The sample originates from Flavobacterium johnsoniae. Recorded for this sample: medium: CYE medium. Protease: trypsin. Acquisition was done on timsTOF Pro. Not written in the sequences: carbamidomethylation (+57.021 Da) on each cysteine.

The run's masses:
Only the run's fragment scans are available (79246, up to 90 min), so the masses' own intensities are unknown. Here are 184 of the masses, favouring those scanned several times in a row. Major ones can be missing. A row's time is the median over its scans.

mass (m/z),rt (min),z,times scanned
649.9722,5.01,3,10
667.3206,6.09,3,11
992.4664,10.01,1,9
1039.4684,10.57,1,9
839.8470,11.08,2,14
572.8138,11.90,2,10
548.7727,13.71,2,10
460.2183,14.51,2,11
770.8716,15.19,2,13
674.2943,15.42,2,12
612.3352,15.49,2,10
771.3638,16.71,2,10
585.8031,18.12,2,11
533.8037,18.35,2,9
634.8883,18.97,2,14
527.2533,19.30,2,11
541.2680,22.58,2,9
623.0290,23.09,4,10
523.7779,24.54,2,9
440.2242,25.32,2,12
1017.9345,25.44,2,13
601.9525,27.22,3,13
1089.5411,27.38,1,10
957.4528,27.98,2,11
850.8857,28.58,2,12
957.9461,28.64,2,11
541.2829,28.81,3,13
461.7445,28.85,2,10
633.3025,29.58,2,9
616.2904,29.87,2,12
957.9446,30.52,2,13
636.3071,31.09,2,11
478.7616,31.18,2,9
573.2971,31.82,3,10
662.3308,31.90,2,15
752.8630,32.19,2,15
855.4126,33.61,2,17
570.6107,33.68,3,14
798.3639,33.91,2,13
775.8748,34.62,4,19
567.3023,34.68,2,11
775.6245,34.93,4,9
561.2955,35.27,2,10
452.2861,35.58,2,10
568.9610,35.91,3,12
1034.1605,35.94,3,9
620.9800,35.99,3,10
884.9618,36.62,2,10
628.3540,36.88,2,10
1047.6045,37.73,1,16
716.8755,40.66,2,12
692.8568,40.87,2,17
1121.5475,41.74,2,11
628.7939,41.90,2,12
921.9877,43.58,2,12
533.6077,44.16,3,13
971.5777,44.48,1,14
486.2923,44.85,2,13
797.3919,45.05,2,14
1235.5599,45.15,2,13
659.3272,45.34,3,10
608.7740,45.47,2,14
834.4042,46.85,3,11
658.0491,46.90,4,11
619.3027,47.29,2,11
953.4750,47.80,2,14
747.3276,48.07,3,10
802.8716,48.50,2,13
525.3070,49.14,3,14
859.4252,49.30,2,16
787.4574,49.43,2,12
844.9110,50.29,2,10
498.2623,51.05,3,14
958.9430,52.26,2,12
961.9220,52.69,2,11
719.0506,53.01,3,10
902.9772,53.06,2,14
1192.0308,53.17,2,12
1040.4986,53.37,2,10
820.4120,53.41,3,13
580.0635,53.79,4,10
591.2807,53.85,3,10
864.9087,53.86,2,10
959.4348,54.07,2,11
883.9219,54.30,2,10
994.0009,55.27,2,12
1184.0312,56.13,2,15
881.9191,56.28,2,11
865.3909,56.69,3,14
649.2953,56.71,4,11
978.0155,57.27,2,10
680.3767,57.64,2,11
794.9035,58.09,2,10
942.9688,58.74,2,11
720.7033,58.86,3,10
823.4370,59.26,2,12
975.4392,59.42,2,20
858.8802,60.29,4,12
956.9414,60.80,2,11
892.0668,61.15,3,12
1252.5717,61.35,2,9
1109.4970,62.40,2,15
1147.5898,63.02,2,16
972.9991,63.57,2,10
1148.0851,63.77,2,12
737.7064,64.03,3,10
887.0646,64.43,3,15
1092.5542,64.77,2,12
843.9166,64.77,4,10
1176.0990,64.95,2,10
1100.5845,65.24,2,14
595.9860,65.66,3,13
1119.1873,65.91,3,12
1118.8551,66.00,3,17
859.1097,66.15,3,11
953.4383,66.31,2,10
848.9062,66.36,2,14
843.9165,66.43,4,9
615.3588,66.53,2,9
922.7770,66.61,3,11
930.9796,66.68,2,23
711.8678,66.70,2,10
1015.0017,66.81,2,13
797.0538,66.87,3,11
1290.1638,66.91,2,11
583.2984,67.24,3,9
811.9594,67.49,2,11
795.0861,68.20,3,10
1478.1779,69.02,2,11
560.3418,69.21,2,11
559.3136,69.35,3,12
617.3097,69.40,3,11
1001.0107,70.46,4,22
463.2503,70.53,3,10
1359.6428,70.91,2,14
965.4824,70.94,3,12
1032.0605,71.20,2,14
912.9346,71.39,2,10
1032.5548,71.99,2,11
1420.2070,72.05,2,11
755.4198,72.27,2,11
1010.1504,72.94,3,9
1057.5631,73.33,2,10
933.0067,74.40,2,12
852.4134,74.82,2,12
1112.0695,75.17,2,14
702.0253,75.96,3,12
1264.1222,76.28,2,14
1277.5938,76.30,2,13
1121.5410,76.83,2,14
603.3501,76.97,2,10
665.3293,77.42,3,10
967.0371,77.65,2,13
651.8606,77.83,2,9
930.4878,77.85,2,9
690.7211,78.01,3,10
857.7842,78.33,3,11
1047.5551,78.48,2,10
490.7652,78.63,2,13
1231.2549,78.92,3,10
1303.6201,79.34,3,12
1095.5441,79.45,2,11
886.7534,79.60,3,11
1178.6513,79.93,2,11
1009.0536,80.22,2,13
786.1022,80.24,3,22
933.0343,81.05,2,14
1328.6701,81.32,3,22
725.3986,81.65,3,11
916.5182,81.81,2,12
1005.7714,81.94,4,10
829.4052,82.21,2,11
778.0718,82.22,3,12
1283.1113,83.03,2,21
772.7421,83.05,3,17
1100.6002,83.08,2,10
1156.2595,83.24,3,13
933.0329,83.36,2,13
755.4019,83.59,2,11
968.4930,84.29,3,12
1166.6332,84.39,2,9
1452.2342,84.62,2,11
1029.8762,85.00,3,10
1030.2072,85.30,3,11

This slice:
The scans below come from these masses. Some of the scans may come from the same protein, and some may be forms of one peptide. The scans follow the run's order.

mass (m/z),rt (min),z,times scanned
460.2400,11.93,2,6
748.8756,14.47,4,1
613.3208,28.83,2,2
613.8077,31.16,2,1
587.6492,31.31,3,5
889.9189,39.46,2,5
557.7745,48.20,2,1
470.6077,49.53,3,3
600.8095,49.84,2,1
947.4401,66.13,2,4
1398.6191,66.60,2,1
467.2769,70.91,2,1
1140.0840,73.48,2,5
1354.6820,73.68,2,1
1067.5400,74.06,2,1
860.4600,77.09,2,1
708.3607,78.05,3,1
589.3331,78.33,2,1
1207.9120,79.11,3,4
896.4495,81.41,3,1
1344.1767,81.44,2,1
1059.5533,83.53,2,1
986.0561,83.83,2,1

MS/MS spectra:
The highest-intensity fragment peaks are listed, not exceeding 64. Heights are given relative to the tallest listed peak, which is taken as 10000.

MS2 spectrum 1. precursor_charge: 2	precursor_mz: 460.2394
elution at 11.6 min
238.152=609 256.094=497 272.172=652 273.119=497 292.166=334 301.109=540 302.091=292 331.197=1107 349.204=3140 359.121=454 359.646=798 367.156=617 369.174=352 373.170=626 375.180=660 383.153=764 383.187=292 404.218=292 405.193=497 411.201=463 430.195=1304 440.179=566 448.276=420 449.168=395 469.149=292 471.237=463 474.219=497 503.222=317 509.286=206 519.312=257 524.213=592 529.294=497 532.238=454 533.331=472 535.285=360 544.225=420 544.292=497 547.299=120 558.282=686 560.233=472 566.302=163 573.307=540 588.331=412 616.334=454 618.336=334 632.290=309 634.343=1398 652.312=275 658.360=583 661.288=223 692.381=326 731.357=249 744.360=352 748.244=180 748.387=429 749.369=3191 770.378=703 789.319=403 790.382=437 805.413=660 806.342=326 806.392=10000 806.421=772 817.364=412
Marked peaks: 373.17 [b4], 529.29 [y5-H2O], 547.30 [y5], 616.33 [y6-H2O], 634.34 [y6], 731.36 [y7-H2O], 749.37 [y7], 806.39 [y8]
Rank 1: LGDSSEIAK 0.98

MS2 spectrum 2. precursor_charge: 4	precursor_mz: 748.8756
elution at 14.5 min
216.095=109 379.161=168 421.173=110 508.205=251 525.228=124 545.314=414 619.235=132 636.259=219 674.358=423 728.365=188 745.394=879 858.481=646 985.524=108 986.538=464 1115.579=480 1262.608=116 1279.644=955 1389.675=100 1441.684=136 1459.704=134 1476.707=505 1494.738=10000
Marked peaks: 728.37 [y5], 985.52 [y17++]
Rank 1: DVSEVTIDYQLQLLGSM[Oxidation]NIAGFYDRK as its M+1 isotope 0.40

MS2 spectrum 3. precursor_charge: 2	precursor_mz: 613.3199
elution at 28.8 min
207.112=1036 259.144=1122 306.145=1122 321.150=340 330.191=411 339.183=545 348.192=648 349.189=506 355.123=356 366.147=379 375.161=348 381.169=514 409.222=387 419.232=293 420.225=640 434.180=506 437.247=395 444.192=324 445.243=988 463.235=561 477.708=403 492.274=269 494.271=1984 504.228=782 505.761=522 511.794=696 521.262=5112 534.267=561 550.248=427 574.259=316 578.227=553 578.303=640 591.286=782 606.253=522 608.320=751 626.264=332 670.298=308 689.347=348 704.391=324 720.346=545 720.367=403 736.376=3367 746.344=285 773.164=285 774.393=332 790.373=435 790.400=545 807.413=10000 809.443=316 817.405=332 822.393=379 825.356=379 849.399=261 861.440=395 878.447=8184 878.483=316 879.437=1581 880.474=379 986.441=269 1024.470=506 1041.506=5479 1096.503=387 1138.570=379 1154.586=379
Marked peaks: 306.15 [internal YAA], 321.15 [y2-NH3], 348.19 [b3], 419.23 [b4], 420.23 [y3-NH3], 437.25 [y3], 494.27 [y4], 521.26 [y9++], 591.29 [y5-NH3], 608.32 [y5], 736.38 [y6], 790.37 [y7-NH3], 807.41 [y7], 878.45 [y8], 1024.47 [y9-NH3], 1041.51 [y9], 1154.59 [y10]
Rank 1: AIYAAQNGVYR 0.99

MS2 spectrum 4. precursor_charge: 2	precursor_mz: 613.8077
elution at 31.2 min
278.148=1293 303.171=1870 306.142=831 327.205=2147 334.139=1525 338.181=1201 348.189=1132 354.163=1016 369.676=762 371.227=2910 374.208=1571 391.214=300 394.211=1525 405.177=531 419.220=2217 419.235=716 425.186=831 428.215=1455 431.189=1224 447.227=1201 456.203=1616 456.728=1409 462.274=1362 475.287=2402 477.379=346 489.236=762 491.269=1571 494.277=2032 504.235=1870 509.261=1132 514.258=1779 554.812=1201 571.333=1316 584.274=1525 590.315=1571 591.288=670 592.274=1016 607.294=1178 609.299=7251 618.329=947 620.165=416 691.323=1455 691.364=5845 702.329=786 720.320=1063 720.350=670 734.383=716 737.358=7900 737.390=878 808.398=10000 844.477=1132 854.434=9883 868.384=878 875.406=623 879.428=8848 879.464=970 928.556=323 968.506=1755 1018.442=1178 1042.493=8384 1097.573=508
Relative to scan 3, the neutral mass is about 0.98 Da heavier. Recurring here: that scan's b3, b4 and y4. Shifted by that mass: scan 3's y5 to 609.30, y6 to 737.36, y7 to 808.40, y8 to 879.43, y9 to 1042.49.
Marked peaks: 338.18 [y2], 348.19 [b3], 419.24 [b4], 494.28 [y4], 592.27 [y5-NH3], 609.30 [y5], 618.33 [b6], 720.32 [y6-NH3], 737.36 [y6], 808.40 [y7], 879.43 [y8], 1042.49 [y9]
Rank 1: AIYAAQN[Deamidated]GVYR 0.98

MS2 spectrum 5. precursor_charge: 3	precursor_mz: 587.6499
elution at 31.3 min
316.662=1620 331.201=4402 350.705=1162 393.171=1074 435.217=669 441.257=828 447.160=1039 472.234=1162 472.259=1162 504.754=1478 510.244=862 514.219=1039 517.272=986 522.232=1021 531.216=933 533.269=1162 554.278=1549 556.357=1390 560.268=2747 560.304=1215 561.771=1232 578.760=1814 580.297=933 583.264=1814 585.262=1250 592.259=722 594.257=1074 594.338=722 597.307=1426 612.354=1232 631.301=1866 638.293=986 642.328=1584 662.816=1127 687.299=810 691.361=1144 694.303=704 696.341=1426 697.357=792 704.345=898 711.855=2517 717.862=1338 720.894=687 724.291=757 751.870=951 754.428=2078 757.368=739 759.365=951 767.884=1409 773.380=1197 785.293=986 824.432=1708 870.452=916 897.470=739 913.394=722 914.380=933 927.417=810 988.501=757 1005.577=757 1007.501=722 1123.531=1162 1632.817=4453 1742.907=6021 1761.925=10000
Marked peaks: 560.30 [b10++], 711.86 [y12++], 754.43 [b7], 757.37 [y6], 870.45 [y7], 1007.50 [y8], 1632.82 [y14]
Rank 1: KPIVMQGHLDMVHQK 0.90

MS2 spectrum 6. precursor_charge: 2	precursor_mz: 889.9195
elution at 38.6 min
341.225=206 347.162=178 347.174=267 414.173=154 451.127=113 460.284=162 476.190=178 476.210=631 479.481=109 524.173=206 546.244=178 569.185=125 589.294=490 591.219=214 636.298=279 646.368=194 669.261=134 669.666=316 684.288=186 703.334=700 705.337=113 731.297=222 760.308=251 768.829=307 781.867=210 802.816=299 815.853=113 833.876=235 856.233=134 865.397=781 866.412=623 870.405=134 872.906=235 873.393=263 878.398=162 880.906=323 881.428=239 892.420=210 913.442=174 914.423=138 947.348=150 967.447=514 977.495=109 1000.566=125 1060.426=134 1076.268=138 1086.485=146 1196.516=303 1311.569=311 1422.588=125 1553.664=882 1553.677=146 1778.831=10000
Marked peaks: none made
Rank 1: no confident match

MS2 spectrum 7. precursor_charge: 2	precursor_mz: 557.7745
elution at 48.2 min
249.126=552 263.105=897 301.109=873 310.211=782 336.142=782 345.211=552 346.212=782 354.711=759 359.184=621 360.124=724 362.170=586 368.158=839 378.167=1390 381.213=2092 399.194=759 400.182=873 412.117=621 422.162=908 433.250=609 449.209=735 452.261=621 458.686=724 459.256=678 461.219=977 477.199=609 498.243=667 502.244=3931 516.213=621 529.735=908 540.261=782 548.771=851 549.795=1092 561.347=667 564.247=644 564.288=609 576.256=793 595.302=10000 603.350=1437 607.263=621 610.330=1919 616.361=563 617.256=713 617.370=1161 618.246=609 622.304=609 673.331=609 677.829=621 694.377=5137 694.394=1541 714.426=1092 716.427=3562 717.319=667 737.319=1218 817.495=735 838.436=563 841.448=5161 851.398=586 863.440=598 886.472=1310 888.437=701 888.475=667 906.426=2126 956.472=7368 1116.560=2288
Marked peaks: 362.17 [internal DFV], 378.17 [internal DVY], 381.21 [y3], 477.20 [internal DFVD], 548.77 [p-H2O++], 617.26 [b6-H2O], 694.38 [y6], 841.45 [y7], 956.47 [y8]
Rank 1: GTDFVDVYAK 0.99

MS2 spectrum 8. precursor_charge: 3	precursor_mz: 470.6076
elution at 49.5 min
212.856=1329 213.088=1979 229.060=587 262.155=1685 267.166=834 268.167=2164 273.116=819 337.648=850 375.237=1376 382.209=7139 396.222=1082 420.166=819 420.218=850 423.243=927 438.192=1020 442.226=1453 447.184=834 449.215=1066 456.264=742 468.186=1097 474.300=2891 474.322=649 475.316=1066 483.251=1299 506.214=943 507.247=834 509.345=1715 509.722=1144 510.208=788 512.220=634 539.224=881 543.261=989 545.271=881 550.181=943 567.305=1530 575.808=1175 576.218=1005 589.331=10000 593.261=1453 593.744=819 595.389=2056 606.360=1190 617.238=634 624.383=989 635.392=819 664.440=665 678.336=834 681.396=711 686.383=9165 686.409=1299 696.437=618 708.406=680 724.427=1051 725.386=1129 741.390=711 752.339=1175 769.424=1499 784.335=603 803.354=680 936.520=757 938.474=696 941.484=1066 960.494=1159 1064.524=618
Marked peaks: 262.16 [y2], 268.17 [internal PIG], 375.24 [y3], 382.21 [internal PIGN], 474.30 [y4], 509.35 [b5], 575.81 [y11-H2O++], 589.33 [y5], 606.36 [b6-NH3], 686.38 [y6], 696.44 [a7], 724.43 [b7], 769.42 [y7-H2O], 936.52 [b9], 941.48 [y9-NH3]
Rank 1: KIPIGNTPDVLSR 0.99

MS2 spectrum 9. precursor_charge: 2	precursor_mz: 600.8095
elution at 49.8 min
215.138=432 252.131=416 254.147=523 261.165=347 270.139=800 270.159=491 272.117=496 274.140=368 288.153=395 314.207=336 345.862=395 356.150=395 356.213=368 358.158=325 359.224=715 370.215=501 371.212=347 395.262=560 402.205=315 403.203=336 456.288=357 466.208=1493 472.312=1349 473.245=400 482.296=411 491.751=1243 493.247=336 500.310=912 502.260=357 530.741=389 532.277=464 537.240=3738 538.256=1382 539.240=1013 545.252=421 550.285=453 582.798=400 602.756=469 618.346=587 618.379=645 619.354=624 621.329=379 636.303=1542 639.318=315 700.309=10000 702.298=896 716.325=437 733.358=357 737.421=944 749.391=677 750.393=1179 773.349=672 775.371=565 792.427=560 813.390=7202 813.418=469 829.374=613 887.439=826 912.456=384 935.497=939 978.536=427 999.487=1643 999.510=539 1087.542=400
Marked peaks: none made
Rank 1: not identified
Seems to contain ions of: LSSVLYASM[Oxidation]GR/2 at m/z 600.31, with 288.15 [b3], 466.21 [y4], 500.31 [b5], 700.31 [y6], 813.39 [y7], 912.46 [y8], 999.49 [y9]

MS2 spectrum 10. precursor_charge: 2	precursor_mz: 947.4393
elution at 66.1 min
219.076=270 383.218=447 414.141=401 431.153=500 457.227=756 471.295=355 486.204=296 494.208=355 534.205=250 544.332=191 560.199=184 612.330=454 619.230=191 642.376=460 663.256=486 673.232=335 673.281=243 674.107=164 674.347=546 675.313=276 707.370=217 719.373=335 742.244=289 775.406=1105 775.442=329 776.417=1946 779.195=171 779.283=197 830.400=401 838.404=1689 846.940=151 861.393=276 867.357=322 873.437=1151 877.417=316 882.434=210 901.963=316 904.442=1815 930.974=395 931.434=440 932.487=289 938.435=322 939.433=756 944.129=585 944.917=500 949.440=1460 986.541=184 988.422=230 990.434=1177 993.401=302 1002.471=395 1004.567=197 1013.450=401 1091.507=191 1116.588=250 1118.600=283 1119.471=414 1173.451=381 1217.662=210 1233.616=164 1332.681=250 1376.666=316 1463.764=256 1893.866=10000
Marked peaks: 219.08 [b2], 431.15 [b4], 457.23 [internal DLVE], 560.20 [internal PDMTD], 663.26 [b6], 674.35 [y6], 775.41 [y7], 838.40 [y15++], 904.44 [y8], 938.44 [p-H2O++], 990.43 [b9], 1116.59 [y10], 1119.47 [b10], 1332.68 [y12], 1893.87 [p]
Rank 1: MSPDMTDLVETSNNIAR 0.99

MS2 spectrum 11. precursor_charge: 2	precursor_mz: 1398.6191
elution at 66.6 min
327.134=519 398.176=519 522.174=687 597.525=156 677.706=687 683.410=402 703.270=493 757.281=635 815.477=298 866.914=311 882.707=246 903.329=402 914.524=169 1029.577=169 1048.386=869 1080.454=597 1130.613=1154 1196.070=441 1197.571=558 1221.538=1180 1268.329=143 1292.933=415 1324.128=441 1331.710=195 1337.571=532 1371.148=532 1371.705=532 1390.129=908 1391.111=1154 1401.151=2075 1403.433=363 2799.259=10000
Marked peaks: 398.18 [b3], 683.41 [y6-H2O], 815.48 [y7], 914.52 [y8], 1029.58 [y9], 1048.39 [b8], 1130.61 [y10], 1390.13 [p-NH3++]
Rank 1: SFYYDNEESTDDTVTDVNQIAIEK 0.90

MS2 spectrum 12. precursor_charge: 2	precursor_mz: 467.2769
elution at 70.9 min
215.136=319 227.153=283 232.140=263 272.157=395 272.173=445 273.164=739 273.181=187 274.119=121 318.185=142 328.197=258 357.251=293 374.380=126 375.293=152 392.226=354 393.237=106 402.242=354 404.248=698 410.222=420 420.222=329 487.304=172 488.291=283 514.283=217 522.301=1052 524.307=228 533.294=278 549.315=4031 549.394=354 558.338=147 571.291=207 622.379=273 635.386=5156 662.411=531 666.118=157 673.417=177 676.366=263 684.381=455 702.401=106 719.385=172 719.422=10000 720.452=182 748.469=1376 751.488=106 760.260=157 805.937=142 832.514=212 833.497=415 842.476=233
Marked peaks: 215.14 [b2], 232.14 [y2], 272.16 [b3], 328.20 [y3-NH3], 402.24 [y4], 549.32 [y5], 662.41 [y6], 702.40 [y7-NH3], 719.42 [y7], 832.51 [y8]
Rank 1: TLGIFGLGR 0.99

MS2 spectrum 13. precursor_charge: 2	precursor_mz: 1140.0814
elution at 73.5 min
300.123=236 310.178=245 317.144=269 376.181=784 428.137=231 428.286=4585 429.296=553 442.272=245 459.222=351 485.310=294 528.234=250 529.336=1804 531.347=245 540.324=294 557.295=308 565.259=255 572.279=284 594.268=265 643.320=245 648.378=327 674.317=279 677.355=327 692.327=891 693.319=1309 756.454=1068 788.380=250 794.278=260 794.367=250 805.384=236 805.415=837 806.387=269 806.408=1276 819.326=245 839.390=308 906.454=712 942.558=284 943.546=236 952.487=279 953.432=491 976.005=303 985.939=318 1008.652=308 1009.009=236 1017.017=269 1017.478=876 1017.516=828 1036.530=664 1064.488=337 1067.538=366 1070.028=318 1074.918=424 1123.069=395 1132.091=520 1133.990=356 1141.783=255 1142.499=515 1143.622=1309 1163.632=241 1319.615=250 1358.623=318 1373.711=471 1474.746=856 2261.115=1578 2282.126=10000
Marked peaks: 317.14 [internal TSQ], 376.18 [b3], 428.29 [y4], 459.22 [b4-H2O], 529.34 [y5], 674.32 [b6-H2O], 692.33 [b6], 756.45 [y7], 788.38 [b7-NH3], 805.42 [b7], 906.45 [b8], 942.56 [y8], 952.49 [y17++], 1017.02 [y18++], 1017.48 [b9-H2O], 1143.62 [y10], 1319.62 [b12-H2O], 1373.71 [y12], 1474.75 [y13]
Rank 1: VFETSQITETSNWNLTPIAK 0.99

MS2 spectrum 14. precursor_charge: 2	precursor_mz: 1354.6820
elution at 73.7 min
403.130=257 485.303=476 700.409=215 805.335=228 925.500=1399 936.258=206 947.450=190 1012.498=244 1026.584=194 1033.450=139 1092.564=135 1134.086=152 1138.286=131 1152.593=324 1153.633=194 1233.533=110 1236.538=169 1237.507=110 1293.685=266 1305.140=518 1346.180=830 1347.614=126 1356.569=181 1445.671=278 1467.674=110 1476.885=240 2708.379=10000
Marked peaks: 485.30 [y4], 700.41 [y6], 925.50 [y8], 1233.53 [b11], 1346.18 [p-NH3++], 2708.38 [p]
Rank 1: MAQICEAVENSPLIQVPQNTPQIK 0.60

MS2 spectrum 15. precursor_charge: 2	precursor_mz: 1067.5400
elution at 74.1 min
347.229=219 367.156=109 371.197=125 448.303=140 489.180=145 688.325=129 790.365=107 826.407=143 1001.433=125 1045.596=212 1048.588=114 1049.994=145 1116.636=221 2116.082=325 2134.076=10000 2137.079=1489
Marked peaks: 347.23 [y3], 1045.60 [y9], 1116.64 [y10], 2134.08 [p]
Rank 1: LTDTVEEETANDIKEVLSK 0.60

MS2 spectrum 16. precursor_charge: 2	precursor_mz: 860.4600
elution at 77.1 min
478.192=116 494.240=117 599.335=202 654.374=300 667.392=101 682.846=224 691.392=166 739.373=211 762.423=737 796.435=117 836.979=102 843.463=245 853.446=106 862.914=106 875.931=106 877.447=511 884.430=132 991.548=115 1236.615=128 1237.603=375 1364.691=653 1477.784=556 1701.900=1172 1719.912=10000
Marked peaks: 599.34 [b5], 682.85 [y12++], 691.39 [y6], 762.42 [y7], 843.46 [b7], 877.45 [y8], 1236.62 [y11], 1364.69 [y12], 1477.78 [y13], 1719.91 [p]
Rank 1: EIIKDMIDAGVNVFR 0.99

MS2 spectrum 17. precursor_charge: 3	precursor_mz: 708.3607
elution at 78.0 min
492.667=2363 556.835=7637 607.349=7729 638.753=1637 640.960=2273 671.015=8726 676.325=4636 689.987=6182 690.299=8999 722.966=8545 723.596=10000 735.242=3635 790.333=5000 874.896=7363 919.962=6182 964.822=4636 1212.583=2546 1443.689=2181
Marked peaks: 607.35 [y12++], 690.30 [b6], 919.96 [y17++]
Rank 1: GLNEEFGYTTAILGDLQGPK 0.60

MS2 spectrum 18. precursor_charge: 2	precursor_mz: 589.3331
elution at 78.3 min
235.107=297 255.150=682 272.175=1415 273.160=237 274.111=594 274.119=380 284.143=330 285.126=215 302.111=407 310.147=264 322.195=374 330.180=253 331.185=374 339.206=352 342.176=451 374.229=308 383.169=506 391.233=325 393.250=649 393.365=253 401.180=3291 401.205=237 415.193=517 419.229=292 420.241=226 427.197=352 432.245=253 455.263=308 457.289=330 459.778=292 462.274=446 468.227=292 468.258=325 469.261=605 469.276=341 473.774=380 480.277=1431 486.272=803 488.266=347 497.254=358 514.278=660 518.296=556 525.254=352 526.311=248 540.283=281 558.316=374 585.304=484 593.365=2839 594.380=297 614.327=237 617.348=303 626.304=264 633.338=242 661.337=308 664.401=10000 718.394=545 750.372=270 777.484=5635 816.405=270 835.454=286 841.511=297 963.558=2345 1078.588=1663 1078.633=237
Marked peaks: 235.11 [internal SF], 274.12 [internal DW-CO], 302.11 [internal DW], 383.17 [b3-H2O], 393.25 [y3], 401.18 [b3], 415.19 [internal DWI], 419.23 [internal ALSF], 462.27 [y4-H2O], 473.77 [y8-NH3++], 480.28 [y4], 585.30 [b5], 593.37 [y5], 664.40 [y6], 777.48 [y7], 963.56 [y8], 1078.59 [y9]
Rank 1: VDWIALSFVK 0.99

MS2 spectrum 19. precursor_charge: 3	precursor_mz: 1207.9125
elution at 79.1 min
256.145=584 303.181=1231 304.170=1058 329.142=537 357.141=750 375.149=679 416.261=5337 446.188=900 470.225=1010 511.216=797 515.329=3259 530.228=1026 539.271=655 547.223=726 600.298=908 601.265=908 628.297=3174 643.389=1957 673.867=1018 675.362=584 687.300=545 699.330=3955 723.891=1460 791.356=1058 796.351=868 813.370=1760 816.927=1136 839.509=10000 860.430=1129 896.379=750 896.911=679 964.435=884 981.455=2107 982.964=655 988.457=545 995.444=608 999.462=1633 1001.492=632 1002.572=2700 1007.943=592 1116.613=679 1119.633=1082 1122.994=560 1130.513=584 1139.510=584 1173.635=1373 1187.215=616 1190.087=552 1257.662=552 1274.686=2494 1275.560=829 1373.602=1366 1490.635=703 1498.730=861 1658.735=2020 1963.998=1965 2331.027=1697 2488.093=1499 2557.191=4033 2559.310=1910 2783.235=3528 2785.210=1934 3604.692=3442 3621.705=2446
Marked peaks: 303.18 [y2], 375.15 [internal SGET], 416.26 [y3], 511.22 [b5-H2O], 515.33 [y4], 600.30 [a6], 628.30 [b6], 643.39 [y5], 699.33 [b7], 723.89 [y13++], 796.35 [b8-NH3], 813.37 [b8], 816.93 [y15++], 839.51 [y7], 860.43 [y16++], 981.46 [b10-H2O], 1002.57 [y8], 1116.61 [y9], 1130.51 [b11], 1173.64 [y10], 1257.66 [y11-NH3], 1274.69 [y11], 1373.60 [b14], 1658.74 [b17], 1964.00 [y18], 2331.03 [b24-NH3], 2488.09 [b26-H2O], 2783.24 [b28], 3621.71 [p]
Rank 1: AEVNDVANSVMDGADAVMLSGETATGNYPVQVIQR 0.99

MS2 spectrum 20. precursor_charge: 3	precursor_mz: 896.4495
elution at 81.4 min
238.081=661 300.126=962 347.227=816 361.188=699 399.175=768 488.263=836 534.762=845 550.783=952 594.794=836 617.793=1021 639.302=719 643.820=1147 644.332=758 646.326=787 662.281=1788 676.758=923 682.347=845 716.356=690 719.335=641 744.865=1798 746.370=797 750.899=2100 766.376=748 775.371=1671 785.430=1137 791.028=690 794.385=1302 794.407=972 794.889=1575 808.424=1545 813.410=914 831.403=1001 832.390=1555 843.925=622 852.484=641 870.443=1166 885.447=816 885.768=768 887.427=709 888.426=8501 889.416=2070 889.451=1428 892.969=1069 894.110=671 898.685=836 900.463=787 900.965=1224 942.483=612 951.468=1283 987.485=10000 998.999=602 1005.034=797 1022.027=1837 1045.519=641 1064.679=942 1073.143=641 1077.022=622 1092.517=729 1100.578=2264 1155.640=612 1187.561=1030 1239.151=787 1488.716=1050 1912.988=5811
Marked peaks: 550.78 [y10++], 646.33 [y5], 662.28 [b7], 750.90 [y14++], 775.37 [b8], 831.40 [y7], 870.44 [b9-H2O], 888.43 [y8], 900.46 [y17++], 900.97 [y17++ isotope], 987.49 [y9], 1005.03 [y19-NH3++], 1100.58 [y10], 1187.56 [b12], 1488.72 [b15], 1912.99 [y18]
Rank 1: AVMSASDILGQNPFGVIVGNAQLDDR 0.90

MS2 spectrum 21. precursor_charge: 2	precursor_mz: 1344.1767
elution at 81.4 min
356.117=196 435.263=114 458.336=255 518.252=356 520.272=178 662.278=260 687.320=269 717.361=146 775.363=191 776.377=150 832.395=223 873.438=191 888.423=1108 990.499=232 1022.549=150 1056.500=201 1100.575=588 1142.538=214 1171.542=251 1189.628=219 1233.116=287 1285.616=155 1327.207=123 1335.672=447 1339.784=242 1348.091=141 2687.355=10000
The same neutral mass as scan 20, in a different charge state and at about the same time. The peaks in common include scan 20's b7, b8, y8 and y10.
Marked peaks: 518.25 [y4], 662.28 [b7], 717.36 [y6], 775.36 [b8], 888.42 [y8], 1056.50 [b11-NH3], 1100.58 [y10], 1335.67 [p-NH3++], 2687.36 [p]
Rank 1: AVMSASDILGQNPFGVIVGNAQLDDR 0.60

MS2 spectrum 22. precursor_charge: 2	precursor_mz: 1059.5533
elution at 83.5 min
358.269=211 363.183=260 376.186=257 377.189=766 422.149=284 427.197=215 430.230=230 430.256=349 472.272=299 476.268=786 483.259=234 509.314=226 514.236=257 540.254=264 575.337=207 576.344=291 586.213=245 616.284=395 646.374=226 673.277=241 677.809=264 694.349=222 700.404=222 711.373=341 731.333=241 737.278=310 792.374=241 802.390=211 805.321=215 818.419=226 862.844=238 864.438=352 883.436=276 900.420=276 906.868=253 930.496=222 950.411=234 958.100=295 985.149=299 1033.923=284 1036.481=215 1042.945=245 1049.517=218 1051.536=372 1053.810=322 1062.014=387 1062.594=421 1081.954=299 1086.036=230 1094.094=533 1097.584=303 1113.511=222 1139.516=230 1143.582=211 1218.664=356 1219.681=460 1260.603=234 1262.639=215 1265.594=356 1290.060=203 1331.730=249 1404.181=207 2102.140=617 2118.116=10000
Marked peaks: 363.18 [y3], 430.23 [b5], 476.27 [y4], 483.26 [b6-H2O], 575.34 [y5], 616.28 [b7], 646.37 [y6], 864.44 [y18-H2O++], 900.42 [b10], 1062.59 [y10], 1218.66 [y12], 1331.73 [y13]
Rank 1: GTTLGADNGLGVATIMAVLESK 0.90

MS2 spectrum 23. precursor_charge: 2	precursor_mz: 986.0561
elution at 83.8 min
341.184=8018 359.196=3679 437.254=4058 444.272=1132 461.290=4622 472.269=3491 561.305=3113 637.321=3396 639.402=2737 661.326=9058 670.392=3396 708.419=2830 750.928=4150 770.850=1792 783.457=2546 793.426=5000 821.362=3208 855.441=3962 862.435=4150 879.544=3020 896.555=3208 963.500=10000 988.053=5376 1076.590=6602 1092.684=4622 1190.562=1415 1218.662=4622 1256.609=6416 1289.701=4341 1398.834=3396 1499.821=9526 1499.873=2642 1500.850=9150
Marked peaks: 341.18 [b4-H2O], 359.20 [b4], 472.27 [b5], 639.40 [internal PLTLLT], 661.33 [y6], 783.46 [b8], 896.56 [b9], 1092.68 [b11-H2O], 1289.70 [y12], 1499.82 [y14]
Rank 1: GSTIIPLTLLTSISIDNGR 0.90

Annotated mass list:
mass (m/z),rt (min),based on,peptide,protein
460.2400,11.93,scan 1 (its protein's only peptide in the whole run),LGDSSEIAK,"NAD(P)-dependent dehydrogenase, short-chain alcohol dehydrogenase family (A0A1M5VDE5) (rests on one peptide)"
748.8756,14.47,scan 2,DVSEVTIDYQLQLLGSM[Oxidation]NIAGFYDRK as its M+1 isotope (only a guess),"a variant or close relative of Uncharacterized protein (A5FJV6), if the peptide is right"
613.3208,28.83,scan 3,AIYAAQNGVYR,Cytosol non-specific dipeptidase (A5FH86)
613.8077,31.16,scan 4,AIYAAQN[Deamidated]GVYR,Cytosol non-specific dipeptidase (A5FH86)
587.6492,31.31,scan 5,KPIVMQGHLDMVHQK,Cytosol non-specific dipeptidase (A5FH86)
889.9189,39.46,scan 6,unassigned,-
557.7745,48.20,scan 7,GTDFVDVYAK,Hypothetical lipoprotein (A5FHZ5)
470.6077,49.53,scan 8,KIPIGNTPDVLSR,Glyoxylate/hydroxypyruvate reductase B (A5FIN4)
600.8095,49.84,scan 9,unassigned,-
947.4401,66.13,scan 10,MSPDMTDLVETSNNIAR,Cytosol non-specific dipeptidase (A5FH86)
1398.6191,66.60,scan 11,SFYYDNEESTDDTVTDVNQIAIEK,Pyruvate kinase (A0A1M5HC92)
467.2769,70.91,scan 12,TLGIFGLGR,Glyoxylate/hydroxypyruvate reductase B (A5FIN4)
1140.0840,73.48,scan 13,VFETSQITETSNWNLTPIAK,Hypothetical lipoprotein (A5FAG0)
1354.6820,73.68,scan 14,MAQICEAVENSPLIQVPQNTPQIK (uncertain),"Pyruvate kinase (A0A1M5HC92), if the peptide is right"
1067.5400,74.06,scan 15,LTDTVEEETANDIKEVLSK (uncertain),"Uncharacterized protein (A5FJV6), if the peptide is right"
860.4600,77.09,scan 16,EIIKDMIDAGVNVFR,Pyruvate kinase (A0A1M5HC92)
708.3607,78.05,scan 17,GLNEEFGYTTAILGDLQGPK (uncertain),"Pyruvate kinase (A0A1M5HC92), if the peptide is right"
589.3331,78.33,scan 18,VDWIALSFVK,Pyruvate kinase (A0A1M5HC92)
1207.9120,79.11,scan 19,AEVNDVANSVMDGADAVMLSGETATGNYPVQVIQR,Pyruvate kinase (A0A1M5HC92)
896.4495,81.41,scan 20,AVMSASDILGQNPFGVIVGNAQLDDR,Hypothetical lipoprotein (A5FAG0)
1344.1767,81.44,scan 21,AVMSASDILGQNPFGVIVGNAQLDDR (uncertain),"Hypothetical lipoprotein (A5FAG0), if the peptide is right"
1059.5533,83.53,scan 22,GTTLGADNGLGVATIMAVLESK,Cytosol non-specific dipeptidase (A5FH86)
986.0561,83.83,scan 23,GSTIIPLTLLTSISIDNGR,Hypothetical lipoprotein (A5FAG0)

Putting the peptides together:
- Scans 3, 4, 5, 10 and 22: 4 peptides of Cytosol non-specific dipeptidase (Fjoh_2400, A5FH86). These scans cover residues 70-84, 110-131 and 324-351 of its 486 residues.
- Scans 8 and 12: 2 peptides of Glyoxylate/hydroxypyruvate reductase B (Fjoh_1909, A5FIN4). These scans cover residues 90-102 and 148-156 of its 325 residues.
- Scans 11, 16, 18 and 19: 4 peptides of Pyruvate kinase (SAMN05444388_101800, A0A1M5HC92). These scans cover residues 21-35, 188-197, 295-329 and 422-445 of its 477 residues. Scans 14 and 17 may belong here too.
- Scans 13, 20 and 23: 3 peptides of Hypothetical lipoprotein (Fjoh_4803, A5FAG0). These scans cover residues 99-117, 174-193 and 292-317 of its 343 residues. Scan 21 may belong here too.